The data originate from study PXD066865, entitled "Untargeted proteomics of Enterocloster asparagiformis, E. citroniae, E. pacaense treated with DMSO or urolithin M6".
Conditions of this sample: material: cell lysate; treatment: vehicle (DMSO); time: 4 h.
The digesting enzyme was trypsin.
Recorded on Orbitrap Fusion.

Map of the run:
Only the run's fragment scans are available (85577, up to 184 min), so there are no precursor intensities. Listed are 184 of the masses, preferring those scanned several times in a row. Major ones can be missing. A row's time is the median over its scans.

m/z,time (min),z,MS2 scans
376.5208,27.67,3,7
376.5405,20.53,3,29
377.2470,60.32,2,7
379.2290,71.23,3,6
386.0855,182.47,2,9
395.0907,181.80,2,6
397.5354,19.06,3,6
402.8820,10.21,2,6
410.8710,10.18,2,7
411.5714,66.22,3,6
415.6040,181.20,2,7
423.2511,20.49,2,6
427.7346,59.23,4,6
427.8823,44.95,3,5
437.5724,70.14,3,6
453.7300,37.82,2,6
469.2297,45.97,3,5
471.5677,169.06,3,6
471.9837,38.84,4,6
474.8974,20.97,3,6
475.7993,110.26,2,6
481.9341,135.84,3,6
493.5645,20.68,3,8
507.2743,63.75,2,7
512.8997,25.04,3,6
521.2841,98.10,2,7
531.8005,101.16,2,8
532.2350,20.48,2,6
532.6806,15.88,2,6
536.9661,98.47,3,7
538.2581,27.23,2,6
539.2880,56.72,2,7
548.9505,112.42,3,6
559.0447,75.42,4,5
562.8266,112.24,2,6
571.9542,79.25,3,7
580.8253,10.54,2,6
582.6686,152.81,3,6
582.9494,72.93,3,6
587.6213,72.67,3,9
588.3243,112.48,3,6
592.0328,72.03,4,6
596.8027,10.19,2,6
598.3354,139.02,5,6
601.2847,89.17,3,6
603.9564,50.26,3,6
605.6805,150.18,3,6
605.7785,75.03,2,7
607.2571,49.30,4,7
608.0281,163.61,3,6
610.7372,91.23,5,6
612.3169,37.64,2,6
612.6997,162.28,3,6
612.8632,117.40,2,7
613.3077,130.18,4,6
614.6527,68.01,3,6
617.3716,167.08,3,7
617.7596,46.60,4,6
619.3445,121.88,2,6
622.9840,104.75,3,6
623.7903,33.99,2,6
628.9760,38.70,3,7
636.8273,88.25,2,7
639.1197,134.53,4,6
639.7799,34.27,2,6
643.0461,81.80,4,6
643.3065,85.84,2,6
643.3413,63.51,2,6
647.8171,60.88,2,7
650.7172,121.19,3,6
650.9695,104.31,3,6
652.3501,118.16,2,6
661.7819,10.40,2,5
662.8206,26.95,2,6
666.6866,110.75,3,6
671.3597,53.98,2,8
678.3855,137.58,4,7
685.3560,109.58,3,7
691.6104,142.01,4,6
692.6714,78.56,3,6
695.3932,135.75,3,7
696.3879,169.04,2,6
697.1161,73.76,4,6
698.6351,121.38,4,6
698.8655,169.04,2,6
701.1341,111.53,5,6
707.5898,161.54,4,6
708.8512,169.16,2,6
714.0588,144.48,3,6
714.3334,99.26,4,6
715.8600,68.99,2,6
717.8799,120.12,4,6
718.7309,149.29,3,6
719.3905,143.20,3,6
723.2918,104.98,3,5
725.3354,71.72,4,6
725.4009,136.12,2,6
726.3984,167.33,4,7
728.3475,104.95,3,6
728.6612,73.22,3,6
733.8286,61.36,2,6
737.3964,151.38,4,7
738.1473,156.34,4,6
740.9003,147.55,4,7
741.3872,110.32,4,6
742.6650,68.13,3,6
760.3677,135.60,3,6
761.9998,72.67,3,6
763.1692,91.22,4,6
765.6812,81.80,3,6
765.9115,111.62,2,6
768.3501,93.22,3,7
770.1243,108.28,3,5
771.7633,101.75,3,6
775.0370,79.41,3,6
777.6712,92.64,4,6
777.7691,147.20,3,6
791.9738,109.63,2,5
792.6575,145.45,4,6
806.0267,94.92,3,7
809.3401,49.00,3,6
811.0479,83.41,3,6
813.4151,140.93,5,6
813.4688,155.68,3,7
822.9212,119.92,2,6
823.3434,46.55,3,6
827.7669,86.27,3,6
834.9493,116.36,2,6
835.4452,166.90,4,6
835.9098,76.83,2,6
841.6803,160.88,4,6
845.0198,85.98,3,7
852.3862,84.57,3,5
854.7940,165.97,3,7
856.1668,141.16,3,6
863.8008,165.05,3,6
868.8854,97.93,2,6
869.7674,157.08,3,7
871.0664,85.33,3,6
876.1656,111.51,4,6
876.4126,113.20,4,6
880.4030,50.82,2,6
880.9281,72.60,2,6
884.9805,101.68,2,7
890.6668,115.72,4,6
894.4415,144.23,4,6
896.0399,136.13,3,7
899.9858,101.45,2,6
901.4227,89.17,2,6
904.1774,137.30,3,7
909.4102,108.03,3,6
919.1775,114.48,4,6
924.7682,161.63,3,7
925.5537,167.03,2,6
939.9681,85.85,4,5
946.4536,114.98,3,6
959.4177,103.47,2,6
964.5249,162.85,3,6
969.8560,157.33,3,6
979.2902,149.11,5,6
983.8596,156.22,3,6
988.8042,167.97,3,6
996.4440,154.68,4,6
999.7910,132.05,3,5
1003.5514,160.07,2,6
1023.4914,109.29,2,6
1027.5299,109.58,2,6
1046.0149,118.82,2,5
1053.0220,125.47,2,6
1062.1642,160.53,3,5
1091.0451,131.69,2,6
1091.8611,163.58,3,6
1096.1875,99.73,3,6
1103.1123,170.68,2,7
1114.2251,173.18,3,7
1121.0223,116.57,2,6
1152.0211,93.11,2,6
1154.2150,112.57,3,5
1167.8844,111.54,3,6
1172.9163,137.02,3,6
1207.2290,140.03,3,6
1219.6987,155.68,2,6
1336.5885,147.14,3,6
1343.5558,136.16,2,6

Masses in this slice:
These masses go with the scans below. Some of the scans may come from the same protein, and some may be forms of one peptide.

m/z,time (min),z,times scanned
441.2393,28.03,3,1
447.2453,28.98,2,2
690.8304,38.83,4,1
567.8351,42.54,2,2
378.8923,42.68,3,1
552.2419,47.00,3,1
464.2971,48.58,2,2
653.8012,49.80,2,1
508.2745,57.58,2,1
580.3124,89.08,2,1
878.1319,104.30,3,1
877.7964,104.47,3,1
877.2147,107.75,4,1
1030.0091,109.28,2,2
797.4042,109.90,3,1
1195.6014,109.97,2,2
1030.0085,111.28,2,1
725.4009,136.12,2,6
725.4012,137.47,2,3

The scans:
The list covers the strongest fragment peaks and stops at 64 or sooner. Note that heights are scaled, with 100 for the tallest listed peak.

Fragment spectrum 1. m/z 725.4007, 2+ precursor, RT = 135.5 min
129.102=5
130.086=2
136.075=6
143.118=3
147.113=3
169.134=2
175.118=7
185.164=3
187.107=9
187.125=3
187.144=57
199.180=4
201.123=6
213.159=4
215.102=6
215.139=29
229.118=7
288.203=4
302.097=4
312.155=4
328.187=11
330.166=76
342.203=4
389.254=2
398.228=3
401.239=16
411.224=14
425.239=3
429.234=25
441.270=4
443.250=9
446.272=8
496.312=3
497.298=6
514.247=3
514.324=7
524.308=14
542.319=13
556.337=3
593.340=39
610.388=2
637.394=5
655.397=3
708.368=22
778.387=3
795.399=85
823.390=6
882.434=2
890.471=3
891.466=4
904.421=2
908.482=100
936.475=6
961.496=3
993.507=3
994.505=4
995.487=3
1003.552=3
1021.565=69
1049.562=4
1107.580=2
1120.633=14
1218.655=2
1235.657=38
Peaks accounted for: 175.118 y1 +R; 288.203 y2 +I; 389.254 y3 +T; 446.272 y4 +G; 593.340 y5 +F; 708.368 y6 +D; 795.399 y7 +S; 908.482 y8 +L; 1021.565 y9 +L; 1120.633 y10 +V; 1235.657 y11 +D; 215.139 b2 +TL; 330.166 b3 +D; 429.234 b4 +V; 542.319 b5 +L; 655.397 b6 +L; 890.471 y8-H2O; 1003.552 y9-H2O; 312.155 b3-H2O; 411.224 b4-H2O; 524.308 b5-H2O; 637.394 b6-H2O; 187.144 a2; 401.239 a4; 514.324 a5; 185.164 internal VL-CO; 187.107 internal DV-CO; 201.123 internal LS; 213.159 internal VL; 215.102 internal DV; 229.118 internal LD; 328.187 internal LDV; 441.270 internal LDVL
First choice: TLDVLLSDFGTIR 0.99
From: Ribosome-recycling factor (frr, A0A3E2VGI4, Enterocloster citroniae)

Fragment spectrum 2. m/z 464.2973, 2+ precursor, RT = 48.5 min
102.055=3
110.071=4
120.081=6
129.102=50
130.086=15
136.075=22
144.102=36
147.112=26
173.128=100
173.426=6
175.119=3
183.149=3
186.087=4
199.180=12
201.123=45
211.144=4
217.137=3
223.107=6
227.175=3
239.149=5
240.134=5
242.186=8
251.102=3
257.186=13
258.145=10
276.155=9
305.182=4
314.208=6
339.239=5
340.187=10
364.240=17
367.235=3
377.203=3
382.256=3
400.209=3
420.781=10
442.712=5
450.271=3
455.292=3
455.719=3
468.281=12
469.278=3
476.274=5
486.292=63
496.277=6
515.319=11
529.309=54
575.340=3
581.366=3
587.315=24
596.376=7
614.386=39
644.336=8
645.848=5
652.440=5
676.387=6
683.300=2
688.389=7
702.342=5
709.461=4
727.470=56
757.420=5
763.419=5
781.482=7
Peaks accounted for: 147.112 y1 +K; 276.155 y2 +E; 486.292 y4 +PI; 614.386 y5 +K; 727.470 y6 +L; 364.240 y6++; 420.781 y7++ +L; 201.123 b2 +SL; 314.208 b3 +L; 652.440 b6 +KPI; 781.482 b7 +E; 129.102 y1-H2O; 130.086 y1-NH3; 258.145 y2-H2O; 468.281 y4-H2O; 596.376 y5-H2O; 709.461 y6-H2O; 173.128 a2; 455.292 p-H2O++; 183.149 internal PI-CO; 199.180 internal LL-CO; 211.144 internal PI; 227.175 internal LL; 242.186 internal LK; 339.239 internal LKP; 340.187 internal PIE; 102.055 imm(E)
First choice: SLLKPIEK 0.50; SLIKPIEK 0.50
The I/L forms fit the peaks equally well.
From: Ribosome-recycling factor (frr, A0A3E2VGI4, Enterocloster citroniae)

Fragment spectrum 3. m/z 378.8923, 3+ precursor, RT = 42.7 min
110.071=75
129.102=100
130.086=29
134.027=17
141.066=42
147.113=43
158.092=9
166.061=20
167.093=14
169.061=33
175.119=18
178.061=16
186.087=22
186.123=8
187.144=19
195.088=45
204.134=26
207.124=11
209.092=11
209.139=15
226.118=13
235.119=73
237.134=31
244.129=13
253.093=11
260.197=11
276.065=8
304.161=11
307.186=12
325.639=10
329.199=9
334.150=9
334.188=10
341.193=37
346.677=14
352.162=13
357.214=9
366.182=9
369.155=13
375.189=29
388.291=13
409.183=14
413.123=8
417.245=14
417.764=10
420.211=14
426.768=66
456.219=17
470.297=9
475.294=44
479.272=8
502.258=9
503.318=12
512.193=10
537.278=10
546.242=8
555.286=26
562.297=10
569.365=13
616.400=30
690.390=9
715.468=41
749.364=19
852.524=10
Peaks accounted for: 147.113 y1 +K; 260.197 y2 +I; 388.291 y3 +K; 503.318 y4 +D; 616.400 y5 +L; 715.468 y6 +V; 852.524 y7 +H; 426.768 y7++; 475.294 y8++ +P; 186.087 b2 +AN; 129.102 y1-H2O; 130.086 y1-NH3; 417.764 y7-H2O++; 169.061 b2-NH3; 158.092 a2; 334.188 internal PHV; 357.214 internal LDK; 470.297 internal LDKI; 562.297 internal PHVLD; 690.390 internal PHVLDK; 110.071 imm(H)
First choice: ANPHVLDKIK 0.50; ANPHVLDKLK 0.50
The I/L forms fit the peaks equally well.
From: Ribosome-recycling factor (frr, A0A3E2VGI4, Enterocloster citroniae)

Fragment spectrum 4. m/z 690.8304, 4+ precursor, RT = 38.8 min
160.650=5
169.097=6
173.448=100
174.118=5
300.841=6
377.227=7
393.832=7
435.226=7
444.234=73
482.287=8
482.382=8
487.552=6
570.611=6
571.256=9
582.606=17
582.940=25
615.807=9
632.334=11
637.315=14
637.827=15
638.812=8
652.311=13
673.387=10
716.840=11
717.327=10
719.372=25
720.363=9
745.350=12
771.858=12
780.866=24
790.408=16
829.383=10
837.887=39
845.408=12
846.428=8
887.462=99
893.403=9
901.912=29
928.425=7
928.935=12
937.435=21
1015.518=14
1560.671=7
Peaks accounted for: 632.334 y7; 719.372 y8 +S; 790.408 y9 +A; 887.462 y10 +P; 444.234 y10++; 1015.518 y12 +GA; 845.408 b9; 652.311 b14++; 716.840 b15++ +E; 745.350 b16++ +G; 780.866 b17++ +A; 837.887 b18++ +N; 582.606 b19+++ +A; 901.912 b20++ +G; 937.435 b21++ +A; 435.226 y10-H2O++; 169.097 b2-NH3; 771.858 b17-H2O++; 829.383 b18-NH3++; 893.403 b20-NH3++; 928.425 b21-H2O++; 928.935 b21-NH3++; 582.940 b19+++ iso1
First choice: KGTEESGGVKDGASEGANAGAPASGNAGSVK 0.90
From: PTS fructose transporter subunit IIC (ABID13_004123, A0A3E2VQ94, Enterocloster citroniae)

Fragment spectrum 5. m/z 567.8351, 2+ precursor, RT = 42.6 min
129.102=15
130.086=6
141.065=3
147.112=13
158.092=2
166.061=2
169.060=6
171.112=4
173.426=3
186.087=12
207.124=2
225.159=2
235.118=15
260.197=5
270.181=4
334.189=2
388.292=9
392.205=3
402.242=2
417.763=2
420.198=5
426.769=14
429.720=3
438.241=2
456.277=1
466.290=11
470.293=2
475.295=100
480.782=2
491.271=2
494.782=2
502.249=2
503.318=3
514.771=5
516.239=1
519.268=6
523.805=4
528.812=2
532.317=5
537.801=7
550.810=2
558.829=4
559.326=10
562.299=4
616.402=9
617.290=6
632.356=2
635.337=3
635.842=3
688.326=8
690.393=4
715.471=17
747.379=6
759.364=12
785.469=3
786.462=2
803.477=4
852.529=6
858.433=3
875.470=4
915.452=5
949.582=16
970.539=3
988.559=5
Peaks accounted for: 147.112 y1 +K; 260.197 y2 +I; 388.292 y3 +K; 503.318 y4 +D; 616.402 y5 +L; 715.471 y6 +V; 852.529 y7 +H; 426.769 y7++; 949.582 y8 +P; 475.295 y8++; 532.317 y9++ +N; 186.087 b2 +AN; 420.198 b4 +PH; 519.268 b5 +V; 632.356 b6 +L; 747.379 b7 +D; 875.470 b8 +K; 438.241 b8++; 988.559 b9 +I; 494.782 b9++; 129.102 y1-H2O; 130.086 y1-NH3; 417.763 y7-H2O++; 466.290 y8-H2O++; 523.805 y9-NH3++; 169.060 b2-NH3; 970.539 b9-H2O; 158.092 a2; 392.205 a4; 491.271 a5; 558.829 p-H2O++; 559.326 p-NH3++; 207.124 internal PH-CO; 235.118 internal PH; 334.189 internal PHV; 562.299 internal PHVLD; 690.393 internal PHVLDK
First choice: ANPHVLDKIK 0.50; ANPHVLDKLK 0.50
The I/L forms fit the peaks equally well.
From: Ribosome-recycling factor (frr, A0A3E2VGI4, Enterocloster citroniae)

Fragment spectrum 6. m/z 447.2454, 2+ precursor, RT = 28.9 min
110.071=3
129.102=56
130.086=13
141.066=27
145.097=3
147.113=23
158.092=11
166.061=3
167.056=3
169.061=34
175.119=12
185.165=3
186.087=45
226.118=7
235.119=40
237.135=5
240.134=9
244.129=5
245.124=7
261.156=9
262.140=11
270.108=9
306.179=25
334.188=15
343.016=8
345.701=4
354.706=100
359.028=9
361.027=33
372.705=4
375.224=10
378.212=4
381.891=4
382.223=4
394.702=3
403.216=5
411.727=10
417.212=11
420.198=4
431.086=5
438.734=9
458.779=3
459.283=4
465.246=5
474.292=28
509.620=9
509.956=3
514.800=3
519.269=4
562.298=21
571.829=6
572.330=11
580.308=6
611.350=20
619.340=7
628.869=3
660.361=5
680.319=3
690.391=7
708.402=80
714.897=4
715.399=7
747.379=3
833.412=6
Peaks accounted for: 147.113 y1 +K; 262.140 y2 +D; 375.224 y3 +L; 474.292 y4 +V; 611.350 y5 +H; 306.179 y5++; 708.402 y6 +P; 354.706 y6++; 411.727 y7++ +N; 186.087 b2 +AN; 420.198 b4 +PH; 519.269 b5 +V; 747.379 b7 +LD; 129.102 y1-H2O; 130.086 y1-NH3; 244.129 y2-H2O; 690.391 y6-H2O; 345.701 y6-H2O++; 403.216 y7-NH3++; 169.061 b2-NH3; 158.092 a2; 438.734 p-NH3++; 235.119 internal PH; 237.135 internal HV; 334.188 internal PHV; 465.246 internal HVLD; 562.298 internal PHVLD; 110.071 imm(H)
First choice: ANPHVLDK 0.99
From: Ribosome-recycling factor (frr, A0A3E2VGI4, Enterocloster citroniae)

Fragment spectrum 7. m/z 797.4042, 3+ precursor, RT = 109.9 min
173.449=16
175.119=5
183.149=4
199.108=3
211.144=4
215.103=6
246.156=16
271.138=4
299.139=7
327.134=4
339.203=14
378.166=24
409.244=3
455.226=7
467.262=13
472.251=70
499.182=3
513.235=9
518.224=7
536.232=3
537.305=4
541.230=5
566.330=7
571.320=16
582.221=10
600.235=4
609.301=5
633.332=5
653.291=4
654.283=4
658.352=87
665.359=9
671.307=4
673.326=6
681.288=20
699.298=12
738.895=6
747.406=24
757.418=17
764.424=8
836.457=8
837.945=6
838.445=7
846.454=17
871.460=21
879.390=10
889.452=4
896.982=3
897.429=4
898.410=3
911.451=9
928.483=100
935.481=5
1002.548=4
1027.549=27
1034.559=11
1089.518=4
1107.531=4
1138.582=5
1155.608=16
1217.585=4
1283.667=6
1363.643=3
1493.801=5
Peaks accounted for: 175.119 y1 +R; 246.156 y2 +A; 472.251 y4 +PE; 571.320 y5 +V; 658.352 y6 +S; 757.418 y7 +V; 871.460 y8 +N; 928.483 y9 +G; 1027.549 y10 +V; 1155.608 y11 +Q; 1283.667 y12 +Q; 1493.801 y14 +PL; 747.406 y14++; 846.454 y16++ +PT; 896.982 y17++ +T; 215.103 b2 +VD; 378.166 b3 +Y; 541.230 b4 +Y; 699.298 b6 +GT; 1107.531 b10; 1363.643 b12 +QQ; 455.226 y4-NH3; 911.451 y9-NH3; 1138.582 y11-NH3; 633.332 y12-H2O++; 738.895 y14-NH3++; 837.945 y16-NH3++; 681.288 b6-H2O; 879.390 b8-H2O; 1089.518 b10-H2O; 1217.585 b11-H2O; 513.235 a4; 671.307 a6; 183.149 internal PL-CO; 199.108 internal TP; 211.144 internal PL; 271.138 internal VGN; 299.139 internal YY-CO; 327.134 internal YY; 339.203 internal PLQ; 409.244 internal PTPL; 467.262 internal PLQQ; 499.182 internal DYYG; 537.305 internal PTPLQ; 566.330 internal PLQQV; 665.359 internal PTPLQQ; 838.445 y16-NH3++ iso1
First choice: VDYYGTPTPLQQVGNVSVPEAR 0.99
From: Ribosome-recycling factor (frr, A0A3E2VGI4, Enterocloster citroniae)

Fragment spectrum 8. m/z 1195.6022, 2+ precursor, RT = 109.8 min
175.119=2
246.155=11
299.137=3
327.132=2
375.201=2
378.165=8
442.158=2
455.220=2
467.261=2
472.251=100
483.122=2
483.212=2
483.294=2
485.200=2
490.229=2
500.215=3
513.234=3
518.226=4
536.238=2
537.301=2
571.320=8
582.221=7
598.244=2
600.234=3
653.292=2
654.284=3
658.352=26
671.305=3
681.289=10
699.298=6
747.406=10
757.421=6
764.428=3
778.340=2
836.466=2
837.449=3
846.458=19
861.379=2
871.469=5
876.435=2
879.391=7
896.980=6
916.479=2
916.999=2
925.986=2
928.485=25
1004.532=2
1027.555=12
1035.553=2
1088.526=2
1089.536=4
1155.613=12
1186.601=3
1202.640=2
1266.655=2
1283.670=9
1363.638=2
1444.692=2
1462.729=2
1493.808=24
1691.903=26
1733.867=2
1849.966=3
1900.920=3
Same neutral mass as scan 7, in a different charge state and at about the same time. Recurring here: that scan's y9, y10, y11, y12, y14, y14++, y16++ and y17++.
Peaks accounted for: 175.119 y1 +R; 246.155 y2 +A; 375.201 y3 +E; 472.251 y4 +P; 571.320 y5 +V; 658.352 y6 +S; 757.421 y7 +V; 871.469 y8 +N; 928.485 y9 +G; 1027.555 y10 +V; 1155.613 y11 +Q; 1283.670 y12 +Q; 1493.808 y14 +PL; 747.406 y14++; 1691.903 y16 +PT; 846.458 y16++; 896.980 y17++ +T; 1849.966 y18 +G; 378.165 b3 +VDY; 598.244 b5 +YG; 699.298 b6 +T; 1363.638 b12; 1462.729 b13 +V; 455.220 y4-NH3; 1266.655 y12-NH3; 837.449 y16-H2O++; 916.479 y18-H2O++; 681.289 b6-H2O; 778.340 b7-H2O; 879.391 b8-H2O; 1089.536 b10-H2O; 671.305 a6; 1186.601 p-H2O++; 299.137 internal YY-CO; 327.132 internal YY; 442.158 internal DYY; 467.261 internal PLQQ; 485.200 internal YYGT; 537.301 internal PTPLQ
First choice: VDYYGTPTPLQQVGNVSVPEAR 0.99
From: Ribosome-recycling factor (frr, A0A3E2VGI4, Enterocloster citroniae)

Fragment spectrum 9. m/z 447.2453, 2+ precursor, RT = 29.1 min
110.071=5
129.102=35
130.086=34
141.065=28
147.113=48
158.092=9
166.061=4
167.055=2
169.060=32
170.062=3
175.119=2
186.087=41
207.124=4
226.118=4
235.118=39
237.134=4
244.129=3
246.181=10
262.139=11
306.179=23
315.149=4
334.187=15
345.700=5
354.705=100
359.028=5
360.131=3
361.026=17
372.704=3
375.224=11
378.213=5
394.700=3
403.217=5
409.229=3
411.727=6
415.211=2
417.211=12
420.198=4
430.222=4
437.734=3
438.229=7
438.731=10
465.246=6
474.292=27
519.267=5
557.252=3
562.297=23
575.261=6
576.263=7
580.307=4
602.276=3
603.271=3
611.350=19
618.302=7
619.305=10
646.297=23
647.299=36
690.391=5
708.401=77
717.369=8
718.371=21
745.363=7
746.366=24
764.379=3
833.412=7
Same precursor as scan 6 and at about the same time. Shared peaks include that scan's y2, y3, y4, y5, y5++, y6, y6++ and y7++.
Peaks accounted for: 147.113 y1 +K; 262.139 y2 +D; 375.224 y3 +L; 474.292 y4 +V; 611.350 y5 +H; 306.179 y5++; 708.401 y6 +P; 354.705 y6++; 411.727 y7++ +N; 186.087 b2 +AN; 420.198 b4 +PH; 519.267 b5 +V; 129.102 y1-H2O; 130.086 y1-NH3; 244.129 y2-H2O; 690.391 y6-H2O; 345.700 y6-H2O++; 403.217 y7-NH3++; 169.060 b2-NH3; 158.092 a2; 438.731 p-NH3++; 207.124 internal PH-CO; 235.118 internal PH; 237.134 internal HV; 334.187 internal PHV; 465.246 internal HVLD; 562.297 internal PHVLD; 110.071 imm(H); 170.062 b2-NH3 iso1
First choice: ANPHVLDK 0.99
From: Ribosome-recycling factor (frr, A0A3E2VGI4, Enterocloster citroniae)

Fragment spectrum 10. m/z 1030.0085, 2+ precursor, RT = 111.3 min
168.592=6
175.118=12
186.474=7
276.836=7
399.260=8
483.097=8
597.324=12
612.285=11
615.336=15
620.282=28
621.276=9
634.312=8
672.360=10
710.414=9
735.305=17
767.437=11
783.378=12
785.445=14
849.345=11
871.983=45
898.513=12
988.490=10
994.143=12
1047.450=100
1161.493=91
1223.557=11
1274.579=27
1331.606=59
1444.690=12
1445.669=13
Peaks accounted for: 175.118 y1 +R; 620.282 y5; 735.305 y6 +D; 849.345 y7 +N; 1047.450 y9 +PT; 1161.493 y10 +N; 1274.579 y11 +I; 1331.606 y12 +G; 1444.690 y13 +L; 399.260 b4; 615.336 b6 +SE; 785.445 b8 +LG; 898.513 b9 +I; 597.324 b6-H2O; 710.414 b7-H2O; 767.437 b8-H2O
First choice: AILTSELGINPTNDGNC[+58.0055]IR 0.90
From: Ribosome-recycling factor (frr, A0A3E2VGI4, Enterocloster citroniae)

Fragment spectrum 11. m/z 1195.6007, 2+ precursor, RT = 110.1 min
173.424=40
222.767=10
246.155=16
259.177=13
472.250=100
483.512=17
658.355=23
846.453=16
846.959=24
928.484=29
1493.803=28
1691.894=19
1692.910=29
Same precursor as scan 8 and at about the same time. The peaks in common include that scan's y2, y4, y6, y9, y14, y16 and y16++.
Peaks accounted for: 246.155 y2 +AR; 472.250 y4 +PE; 658.355 y6 +SV; 928.484 y9 +GNV; 1493.803 y14; 1691.894 y16 +PT; 846.453 y16++; 846.959 y16++ iso1; 1692.910 y16 iso1
First choice: VDYYGTPTPLQQVGNVSVPEAR 0.90
From: Ribosome-recycling factor (frr, A0A3E2VGI4, Enterocloster citroniae)

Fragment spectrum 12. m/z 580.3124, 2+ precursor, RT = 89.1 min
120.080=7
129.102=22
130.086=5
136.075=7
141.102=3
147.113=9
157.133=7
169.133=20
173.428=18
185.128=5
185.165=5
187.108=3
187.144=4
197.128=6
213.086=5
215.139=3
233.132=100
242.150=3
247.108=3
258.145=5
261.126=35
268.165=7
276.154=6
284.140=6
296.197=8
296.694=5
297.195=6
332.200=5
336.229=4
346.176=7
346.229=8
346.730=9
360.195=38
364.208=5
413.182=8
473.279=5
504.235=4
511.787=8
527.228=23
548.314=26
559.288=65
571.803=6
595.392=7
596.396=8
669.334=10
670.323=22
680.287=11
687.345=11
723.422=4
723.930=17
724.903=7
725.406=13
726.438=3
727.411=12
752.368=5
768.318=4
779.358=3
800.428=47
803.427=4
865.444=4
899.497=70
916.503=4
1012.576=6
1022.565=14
Peaks accounted for: 147.113 y1 +K; 276.154 y2 +E; 559.288 y4 +PW; 687.345 y5 +Q; 800.428 y6 +I; 899.497 y7 +V; 1012.576 y8 +I; 261.126 b2 +M[Oxidation]I; 360.195 b3 +V; 473.279 b4 +I; 129.102 y1-H2O; 130.086 y1-NH3; 258.145 y2-H2O; 669.334 y5-H2O; 670.323 y5-NH3; 197.128 b2-CH4SO; 296.197 b3-CH4SO; 233.132 a2; 332.200 a3; 548.314 p-CH4SO++; 571.803 p-NH3++; 242.150 internal IQ; 284.140 internal PW; 413.182 internal PWE
First choice: M[Oxidation]IVIQPWEK 0.99
From: Ribosome-recycling factor (frr, A0A3E2VGI4, Enterocloster citroniae)

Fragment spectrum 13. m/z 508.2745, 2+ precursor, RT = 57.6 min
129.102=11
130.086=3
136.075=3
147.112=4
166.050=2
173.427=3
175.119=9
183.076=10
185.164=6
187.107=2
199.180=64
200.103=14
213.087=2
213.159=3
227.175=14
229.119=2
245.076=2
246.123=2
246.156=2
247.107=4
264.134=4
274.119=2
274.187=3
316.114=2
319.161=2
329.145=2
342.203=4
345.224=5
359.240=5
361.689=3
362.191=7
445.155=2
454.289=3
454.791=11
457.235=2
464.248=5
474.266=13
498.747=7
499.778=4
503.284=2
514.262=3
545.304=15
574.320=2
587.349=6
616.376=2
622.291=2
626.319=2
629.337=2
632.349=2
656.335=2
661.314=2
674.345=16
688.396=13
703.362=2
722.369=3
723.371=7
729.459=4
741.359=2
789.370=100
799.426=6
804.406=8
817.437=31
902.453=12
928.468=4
Peaks accounted for: 175.119 y1 +R; 246.156 y2 +A; 345.224 y3 +V; 474.266 y4 +E; 545.304 y5 +A; 674.345 y6 +E; 789.370 y7 +D; 902.453 y8 +I; 227.175 b2 +II; 342.203 b3 +D; 457.235 y4-NH3; 656.335 y6-H2O; 199.180 a2; 229.119 internal ID; 245.076 internal DE; 316.114 internal DEA; 445.155 internal DEAE
First choice: IIDEAEVAR 0.99
From: PTS fructose transporter subunit IIC (ABID13_004123, A0A3E2VQ94, Enterocloster citroniae)
Likely also present: AQETIDAIR, charge 2, m/z 508.77; its peaks: 200.103 b2; 329.145 b3; 359.240 y3; 587.349 y5; 688.396 y6; 817.437 y7

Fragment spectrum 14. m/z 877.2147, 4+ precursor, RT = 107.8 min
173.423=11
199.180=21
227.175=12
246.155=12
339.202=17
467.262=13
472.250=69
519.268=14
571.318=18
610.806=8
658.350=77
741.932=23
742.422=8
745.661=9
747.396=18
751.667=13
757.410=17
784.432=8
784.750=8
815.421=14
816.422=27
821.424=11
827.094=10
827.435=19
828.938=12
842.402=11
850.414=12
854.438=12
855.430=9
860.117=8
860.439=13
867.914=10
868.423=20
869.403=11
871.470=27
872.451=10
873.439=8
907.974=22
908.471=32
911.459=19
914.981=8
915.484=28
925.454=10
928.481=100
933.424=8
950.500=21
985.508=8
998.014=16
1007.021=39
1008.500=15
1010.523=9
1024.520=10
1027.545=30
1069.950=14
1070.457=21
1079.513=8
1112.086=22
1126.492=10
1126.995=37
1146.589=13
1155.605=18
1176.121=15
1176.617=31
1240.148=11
Peaks accounted for: 246.155 y2 +AR; 472.250 y4 +PE; 571.318 y5 +V; 658.350 y6 +S; 757.410 y7 +V; 871.470 y8 +N; 928.481 y9 +G; 1027.545 y10 +V; 1155.605 y11 +Q; 519.268 b5; 828.938 b14++; 907.974 b16++ +GT; 1007.021 b18++ +PT; 1112.086 b20++ +PL; 1176.121 b21++ +Q; 1240.148 b22++ +Q; 827.094 b22+++; 860.117 b23+++ +V; 854.438 y8-NH3; 911.459 y9-NH3; 1010.523 y10-NH3; 998.014 b18-H2O++; 339.202 internal PLQ; 467.262 internal PLQQ; 827.435 b22+++ iso1; 908.471 b16++ iso1; 1176.617 b21++ iso1
First choice: ANPHVLDKIKVDYYGTPTPLQQVGNVSVPEAR 0.45; ANPHVLDKLKVDYYGTPTPLQQVGNVSVPEAR 0.45
The I/L forms fit the peaks equally well.
From: Ribosome-recycling factor (frr, A0A3E2VGI4, Enterocloster citroniae)

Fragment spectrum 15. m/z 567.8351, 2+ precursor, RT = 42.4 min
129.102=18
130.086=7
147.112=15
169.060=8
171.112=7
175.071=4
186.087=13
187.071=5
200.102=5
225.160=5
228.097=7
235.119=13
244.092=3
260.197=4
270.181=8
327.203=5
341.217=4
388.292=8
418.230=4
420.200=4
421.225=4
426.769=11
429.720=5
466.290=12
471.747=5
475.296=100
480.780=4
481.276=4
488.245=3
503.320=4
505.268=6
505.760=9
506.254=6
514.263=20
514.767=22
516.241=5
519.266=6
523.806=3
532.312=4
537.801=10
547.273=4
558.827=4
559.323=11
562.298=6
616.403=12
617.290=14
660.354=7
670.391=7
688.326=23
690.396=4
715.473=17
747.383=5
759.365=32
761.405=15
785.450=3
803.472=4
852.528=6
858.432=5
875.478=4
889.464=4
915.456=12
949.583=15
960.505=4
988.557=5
Peaks accounted for: 147.112 y1 +K; 260.197 y2 +I; 388.292 y3 +K; 503.320 y4 +D; 616.403 y5 +L; 715.473 y6 +V; 852.528 y7 +H; 426.769 y7++; 949.583 y8 +P; 475.296 y8++; 532.312 y9++ +N; 186.087 b2 +AN; 420.200 b4 +PH; 519.266 b5 +V; 747.383 b7 +LD; 875.478 b8 +K; 988.557 b9 +I; 129.102 y1-H2O; 130.086 y1-NH3; 466.290 y8-H2O++; 523.806 y9-NH3++; 169.060 b2-NH3; 558.827 p-H2O++; 559.323 p-NH3++; 235.119 internal PH; 562.298 internal PHVLD; 690.396 internal PHVLDK
First choice: ANPHVLDKIK 0.50; ANPHVLDKLK 0.50
The I/L forms fit the peaks equally well.
From: Ribosome-recycling factor (frr, A0A3E2VGI4, Enterocloster citroniae)

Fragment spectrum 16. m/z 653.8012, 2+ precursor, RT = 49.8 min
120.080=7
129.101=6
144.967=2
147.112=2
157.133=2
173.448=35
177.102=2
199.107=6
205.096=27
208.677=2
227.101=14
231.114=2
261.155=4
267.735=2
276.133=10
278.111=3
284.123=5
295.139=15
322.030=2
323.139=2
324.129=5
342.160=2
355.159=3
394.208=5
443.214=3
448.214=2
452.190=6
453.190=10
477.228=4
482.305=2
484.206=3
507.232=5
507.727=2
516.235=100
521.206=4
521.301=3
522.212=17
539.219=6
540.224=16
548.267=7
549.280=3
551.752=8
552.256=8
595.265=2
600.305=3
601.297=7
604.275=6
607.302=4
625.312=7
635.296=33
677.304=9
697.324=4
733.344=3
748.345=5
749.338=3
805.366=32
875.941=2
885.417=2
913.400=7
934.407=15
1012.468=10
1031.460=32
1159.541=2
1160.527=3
Peaks accounted for: 147.112 y1 +K; 261.155 y3 +GG; 477.228 y5 +SE; 548.267 y6 +A; 677.304 y7 +E; 748.345 y8 +A; 805.366 y9 +G; 934.407 y10 +E; 1031.460 y11 +P; 516.235 y11++; 551.752 y12++ +A; 205.096 b2 +FG; 276.133 b3 +A; 129.101 y1-H2O; 507.232 y11-H2O++; 177.102 a2; 199.107 internal PE-CO; 227.101 internal PE; 284.123 internal PEG; 355.159 internal GAPE; 120.080 imm(F); 552.256 y12++ iso1
First choice: FGAPEGAEASEGGK 0.99
From: PTS fructose transporter subunit IIC (ABID13_004123, A0A3E2VQ94, Enterocloster citroniae)

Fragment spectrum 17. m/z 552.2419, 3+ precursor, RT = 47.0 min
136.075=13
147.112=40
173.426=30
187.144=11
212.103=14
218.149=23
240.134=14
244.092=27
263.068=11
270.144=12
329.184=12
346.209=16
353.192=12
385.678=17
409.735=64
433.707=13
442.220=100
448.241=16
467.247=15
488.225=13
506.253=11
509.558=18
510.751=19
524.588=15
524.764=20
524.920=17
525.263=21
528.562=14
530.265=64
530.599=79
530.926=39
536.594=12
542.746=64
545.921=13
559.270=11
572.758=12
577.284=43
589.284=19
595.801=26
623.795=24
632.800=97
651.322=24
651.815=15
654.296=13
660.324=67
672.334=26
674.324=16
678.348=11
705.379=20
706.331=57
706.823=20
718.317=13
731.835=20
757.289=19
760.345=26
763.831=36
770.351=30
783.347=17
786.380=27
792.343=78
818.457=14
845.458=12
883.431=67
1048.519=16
Peaks accounted for: 147.112 y1 +K; 448.241 y4 +ATE; 577.284 y5 +E; 705.379 y6 +K; 353.192 y6++; 818.457 y7 +L; 409.735 y7++; 467.247 y8++ +D; 1048.519 y9 +D; 524.764 y9++; 589.284 y10++ +E; 632.800 y11++ +S; 763.831 y13++ +DM[Oxidation]; 509.558 y13+++; 792.343 y14++ +G; 528.562 y14+++; 244.092 b3 +AGD; 559.270 y5-H2O; 623.795 y11-H2O++; 731.835 y13-CH4SO++; 760.345 y14-CH4SO++; 329.184 internal KEA; 525.263 y9++ iso1
First choice: AGDM[Oxidation]SEDDLKEATEK 0.99
From: a variant or close relative of Ribosome-recycling factor (frr, A0A3E2VGI4, Enterocloster citroniae)

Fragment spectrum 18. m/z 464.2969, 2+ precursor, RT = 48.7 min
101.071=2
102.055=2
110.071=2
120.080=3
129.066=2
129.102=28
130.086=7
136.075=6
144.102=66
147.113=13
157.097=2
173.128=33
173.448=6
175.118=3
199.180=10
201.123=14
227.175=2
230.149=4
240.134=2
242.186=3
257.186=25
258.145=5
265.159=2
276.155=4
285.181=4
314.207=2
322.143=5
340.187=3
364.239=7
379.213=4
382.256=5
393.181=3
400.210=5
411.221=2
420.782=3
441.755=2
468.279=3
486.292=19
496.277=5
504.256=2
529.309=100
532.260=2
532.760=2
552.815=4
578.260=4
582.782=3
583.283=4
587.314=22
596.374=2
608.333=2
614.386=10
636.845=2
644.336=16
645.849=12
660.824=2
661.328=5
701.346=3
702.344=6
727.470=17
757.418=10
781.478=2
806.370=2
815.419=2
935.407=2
Peaks accounted for: 147.113 y1 +K; 276.155 y2 +E; 486.292 y4 +PI; 614.386 y5 +K; 727.470 y6 +L; 364.239 y6++; 420.782 y7++ +L; 201.123 b2 +SL; 314.207 b3 +L; 781.478 b7; 129.102 y1-H2O; 130.086 y1-NH3; 258.145 y2-H2O; 468.279 y4-H2O; 596.374 y5-H2O; 173.128 a2; 340.187 internal PIE; 102.055 imm(E)
First choice: SLLKPIEK 0.50; SLIKPIEK 0.50
The I/L forms fit the peaks equally well.
From: Ribosome-recycling factor (frr, A0A3E2VGI4, Enterocloster citroniae)

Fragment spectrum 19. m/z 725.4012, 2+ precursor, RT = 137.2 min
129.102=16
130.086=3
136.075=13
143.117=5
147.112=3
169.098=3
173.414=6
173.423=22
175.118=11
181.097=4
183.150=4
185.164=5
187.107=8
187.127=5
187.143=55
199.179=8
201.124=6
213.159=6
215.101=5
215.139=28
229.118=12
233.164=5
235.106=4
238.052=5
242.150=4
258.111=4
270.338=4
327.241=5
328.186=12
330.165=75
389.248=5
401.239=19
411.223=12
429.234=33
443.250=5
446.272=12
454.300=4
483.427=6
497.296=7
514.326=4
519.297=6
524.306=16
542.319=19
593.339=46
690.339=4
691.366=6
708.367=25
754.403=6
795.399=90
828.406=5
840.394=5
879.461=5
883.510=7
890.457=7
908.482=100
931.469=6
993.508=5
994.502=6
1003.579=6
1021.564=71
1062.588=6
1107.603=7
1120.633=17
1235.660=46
The same precursor as scan 1, but 2 min later. Shared peaks include that scan's y4, y5, y6, y7, y8, y9, y10 and y11.
Peaks accounted for: 175.118 y1 +R; 389.248 y3 +TI; 446.272 y4 +G; 593.339 y5 +F; 708.367 y6 +D; 795.399 y7 +S; 908.482 y8 +L; 1021.564 y9 +L; 1120.633 y10 +V; 1235.660 y11 +D; 215.139 b2 +TL; 330.165 b3 +D; 429.234 b4 +V; 542.319 b5 +L; 411.223 b4-H2O; 524.306 b5-H2O; 187.143 a2; 401.239 a4; 514.326 a5; 185.164 internal VL-CO; 187.107 internal DV-CO; 201.124 internal LS; 213.159 internal VL; 215.101 internal DV; 229.118 internal LD; 328.186 internal LDV
First choice: TLDVLLSDFGTIR 0.99
From: Ribosome-recycling factor (frr, A0A3E2VGI4, Enterocloster citroniae)

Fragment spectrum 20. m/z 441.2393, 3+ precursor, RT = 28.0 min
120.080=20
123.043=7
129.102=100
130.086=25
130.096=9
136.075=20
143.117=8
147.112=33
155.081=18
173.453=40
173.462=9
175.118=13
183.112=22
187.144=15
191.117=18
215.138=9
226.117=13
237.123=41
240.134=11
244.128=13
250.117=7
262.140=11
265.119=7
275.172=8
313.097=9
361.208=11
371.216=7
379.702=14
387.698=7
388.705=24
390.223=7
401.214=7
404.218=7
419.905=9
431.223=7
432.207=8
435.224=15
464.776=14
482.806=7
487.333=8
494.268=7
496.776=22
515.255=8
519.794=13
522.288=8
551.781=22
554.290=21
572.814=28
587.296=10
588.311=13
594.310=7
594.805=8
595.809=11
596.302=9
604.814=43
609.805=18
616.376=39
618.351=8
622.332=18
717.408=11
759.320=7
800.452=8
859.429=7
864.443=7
Peaks accounted for: 147.112 y1 +K; 262.140 y2 +D; 361.208 y3 +V; 618.351 y5 +EK; 717.408 y6 +V; 864.443 y7 +M[Oxidation]; 496.776 y8++ +K; 554.290 y9++ +D; 604.814 y10++ +T; 215.138 b2 +LT; 588.311 b10++; 129.102 y1-H2O; 130.086 y1-NH3; 244.128 y2-H2O; 800.452 y7-CH4SO; 464.776 y8-CH4SO++; 522.288 y9-CH4SO++; 572.814 y10-CH4SO++; 595.809 y10-H2O++; 596.302 y10-NH3++; 587.296 b5-H2O; 187.144 a2; 419.905 p-CH4SO+++
First choice: LTDKM[Oxidation]VEKVDK 0.99
From: a variant or close relative of Ribosome-recycling factor (frr, A0A3E2VGI4, Enterocloster citroniae)

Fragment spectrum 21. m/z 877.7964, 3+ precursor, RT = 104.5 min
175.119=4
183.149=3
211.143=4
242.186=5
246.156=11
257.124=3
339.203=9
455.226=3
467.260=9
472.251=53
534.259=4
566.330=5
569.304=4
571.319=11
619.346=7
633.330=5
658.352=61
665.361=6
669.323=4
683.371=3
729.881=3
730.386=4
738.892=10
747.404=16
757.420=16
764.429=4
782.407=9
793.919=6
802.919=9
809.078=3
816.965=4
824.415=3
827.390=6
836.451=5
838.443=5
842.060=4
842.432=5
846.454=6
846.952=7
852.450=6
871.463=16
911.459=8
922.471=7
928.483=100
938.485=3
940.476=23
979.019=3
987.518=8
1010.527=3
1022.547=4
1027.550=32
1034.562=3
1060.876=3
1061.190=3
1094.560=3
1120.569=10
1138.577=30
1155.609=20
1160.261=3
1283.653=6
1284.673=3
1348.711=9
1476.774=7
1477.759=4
Peaks accounted for: 175.119 y1 +R; 246.156 y2 +A; 472.251 y4 +PE; 571.319 y5 +V; 658.352 y6 +S; 757.420 y7 +V; 871.463 y8 +N; 928.483 y9 +G; 1027.550 y10 +V; 1155.609 y11 +Q; 747.404 y14++ +PLQ; 846.454 y16++ +PT; 242.186 b2 +IK; 619.346 b5 +VDY; 782.407 b6 +Y; 940.476 b8 +GT; 1138.577 b10 +PT; 1348.711 b12 +PL; 1476.774 b13 +Q; 738.892 b13++; 802.919 b14++ +Q; 852.450 b15++ +V; 987.518 b18++ +GNV; 455.226 y4-NH3; 911.459 y9-NH3; 1010.527 y10-NH3; 569.304 y11-H2O++; 633.330 y12-H2O++; 922.471 b8-H2O; 1120.569 b10-H2O; 729.881 b13-H2O++; 793.919 b14-H2O++; 183.149 internal PL-CO; 211.143 internal PL; 257.124 internal QQ; 339.203 internal PLQ; 467.260 internal PLQQ; 566.330 internal PLQQV; 665.361 internal PTPLQQ; 730.386 b13-H2O++ iso1; 846.952 y16++ iso1
First choice: IKVDYYGTPTPLQQVGNVSVPEAR 0.50; LKVDYYGTPTPLQQVGNVSVPEAR 0.50
The I/L forms fit the peaks equally well.
From: Ribosome-recycling factor (frr, A0A3E2VGI4, Enterocloster citroniae)

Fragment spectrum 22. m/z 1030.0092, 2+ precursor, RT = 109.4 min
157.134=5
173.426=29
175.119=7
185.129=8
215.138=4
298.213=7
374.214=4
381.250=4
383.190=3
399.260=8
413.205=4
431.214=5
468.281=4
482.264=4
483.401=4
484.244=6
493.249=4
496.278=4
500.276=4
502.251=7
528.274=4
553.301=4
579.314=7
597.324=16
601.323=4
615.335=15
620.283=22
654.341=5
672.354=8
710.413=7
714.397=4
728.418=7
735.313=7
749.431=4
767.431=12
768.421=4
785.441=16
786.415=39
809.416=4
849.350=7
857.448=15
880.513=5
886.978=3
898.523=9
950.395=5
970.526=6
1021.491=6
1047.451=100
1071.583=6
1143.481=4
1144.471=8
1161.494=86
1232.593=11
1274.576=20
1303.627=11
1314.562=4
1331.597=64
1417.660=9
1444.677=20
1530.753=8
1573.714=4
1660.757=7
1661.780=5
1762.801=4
The same precursor as scan 10, but 2 min earlier. Recurring here: that scan's y5, y6, y7, y9, y10, y11, y12 and y13.
Peaks accounted for: 175.119 y1 +R; 620.283 y5; 735.313 y6 +D; 849.350 y7 +N; 950.395 y8 +T; 1047.451 y9 +P; 1161.494 y10 +N; 1274.576 y11 +I; 1331.597 y12 +G; 1444.677 y13 +L; 1573.714 y14 +E; 1660.757 y15 +S; 185.129 b2 +AI; 298.213 b3 +L; 399.260 b4 +T; 615.335 b6 +SE; 728.418 b7 +L; 785.441 b8 +G; 898.523 b9 +I; 1143.481 y10-H2O; 1144.471 y10-NH3; 1314.562 y12-NH3; 381.250 b4-H2O; 468.281 b5-H2O; 597.324 b6-H2O; 710.413 b7-H2O; 767.431 b8-H2O; 880.513 b9-H2O; 157.134 a2; 1021.491 p-NH3++; 215.138 internal LT; 431.214 internal LTSE
First choice: AILTSELGINPTNDGNC[+58.0055]IR 0.90
From: Ribosome-recycling factor (frr, A0A3E2VGI4, Enterocloster citroniae)

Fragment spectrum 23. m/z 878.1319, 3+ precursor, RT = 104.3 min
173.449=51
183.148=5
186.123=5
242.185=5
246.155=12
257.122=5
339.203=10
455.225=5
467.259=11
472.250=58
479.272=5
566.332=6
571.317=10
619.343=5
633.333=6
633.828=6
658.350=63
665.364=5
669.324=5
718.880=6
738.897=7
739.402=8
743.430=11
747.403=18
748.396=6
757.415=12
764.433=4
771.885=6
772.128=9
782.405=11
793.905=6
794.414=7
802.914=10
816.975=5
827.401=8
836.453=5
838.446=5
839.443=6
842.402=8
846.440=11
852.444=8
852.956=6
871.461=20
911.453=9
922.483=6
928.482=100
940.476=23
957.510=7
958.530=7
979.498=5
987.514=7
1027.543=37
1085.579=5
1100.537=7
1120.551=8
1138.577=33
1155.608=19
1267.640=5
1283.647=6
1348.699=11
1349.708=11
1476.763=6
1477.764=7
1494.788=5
Peaks accounted for: 246.155 y2 +AR; 472.250 y4 +PE; 571.317 y5 +V; 658.350 y6 +S; 757.415 y7 +V; 871.461 y8 +N; 928.482 y9 +G; 1027.543 y10 +V; 1155.608 y11 +Q; 747.403 y14++ +PLQ; 242.185 b2 +IK; 619.343 b5 +VDY; 782.405 b6 +Y; 940.476 b8 +GT; 1138.577 b10 +PT; 1348.699 b12 +PL; 1476.763 b13 +Q; 738.897 b13++; 802.914 b14++ +Q; 852.444 b15++ +V; 987.514 b18++ +GNV; 455.225 y4-NH3; 739.402 y7-H2O; 911.453 y9-NH3; 633.333 y12-H2O++; 633.828 y12-NH3++; 1120.551 b10-H2O; 793.905 b14-H2O++; 794.414 b14-NH3++; 257.122 internal QQ; 339.203 internal PLQ; 467.259 internal PLQQ; 1349.708 b12 iso1; 1477.764 b13 iso1
First choice: IKVDYYGTPTPLQQVGNVSVPEAR as its M+1 isotope 0.50; LKVDYYGTPTPLQQVGNVSVPEAR as its M+1 isotope 0.50
The I/L forms fit the peaks equally well.
From: Ribosome-recycling factor (frr, A0A3E2VGI4, Enterocloster citroniae)

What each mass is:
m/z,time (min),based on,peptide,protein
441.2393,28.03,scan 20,LTDKM[Oxidation]VEKVDK,a variant or close relative of frr
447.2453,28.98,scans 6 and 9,ANPHVLDK,frr
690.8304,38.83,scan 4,KGTEESGGVKDGASEGANAGAPASGNAGSVK,PTS fructose transporter subunit IIC (A0A3E2VQ94)
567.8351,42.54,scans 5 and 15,ANPHVLDKIK (I or L uncertain),frr
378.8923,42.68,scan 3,ANPHVLDKIK (I or L uncertain),frr
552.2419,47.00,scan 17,AGDM[Oxidation]SEDDLKEATEK,a variant or close relative of frr
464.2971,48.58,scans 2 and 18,SLLKPIEK (I or L uncertain),frr
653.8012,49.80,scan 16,FGAPEGAEASEGGK,PTS fructose transporter subunit IIC (A0A3E2VQ94)
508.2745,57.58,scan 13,IIDEAEVAR,PTS fructose transporter subunit IIC (A0A3E2VQ94)
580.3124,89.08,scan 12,M[Oxidation]IVIQPWEK,frr
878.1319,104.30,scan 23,IKVDYYGTPTPLQQVGNVSVPEAR as its M+1 isotope (I or L uncertain),frr
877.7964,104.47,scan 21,IKVDYYGTPTPLQQVGNVSVPEAR (I or L uncertain),frr
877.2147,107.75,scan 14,ANPHVLDKIKVDYYGTPTPLQQVGNVSVPEAR (I or L uncertain),frr
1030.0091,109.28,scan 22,AILTSELGINPTNDGNC[+58.0055]IR,frr
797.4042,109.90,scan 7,VDYYGTPTPLQQVGNVSVPEAR,frr
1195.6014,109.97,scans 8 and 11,VDYYGTPTPLQQVGNVSVPEAR,frr
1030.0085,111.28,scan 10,AILTSELGINPTNDGNC[+58.0055]IR,frr
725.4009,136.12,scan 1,TLDVLLSDFGTIR,frr
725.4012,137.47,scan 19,TLDVLLSDFGTIR,frr

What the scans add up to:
- Scans 1, 2, 3, 5, 6, 7, 8, 9, 10, 11, 12, 14, 15, 17, 18, 19, 20, 21, 22 and 23: 11 peptides of Ribosome-recycling factor (frr, A0A3E2VGI4, Enterocloster citroniae) or of its close relatives.
- Scans 4, 13 and 16: 3 peptides of PTS fructose transporter subunit IIC (ABID13_004123, A0A3E2VQ94, Enterocloster citroniae). These scans cover residues 145-198 of its 672 residues.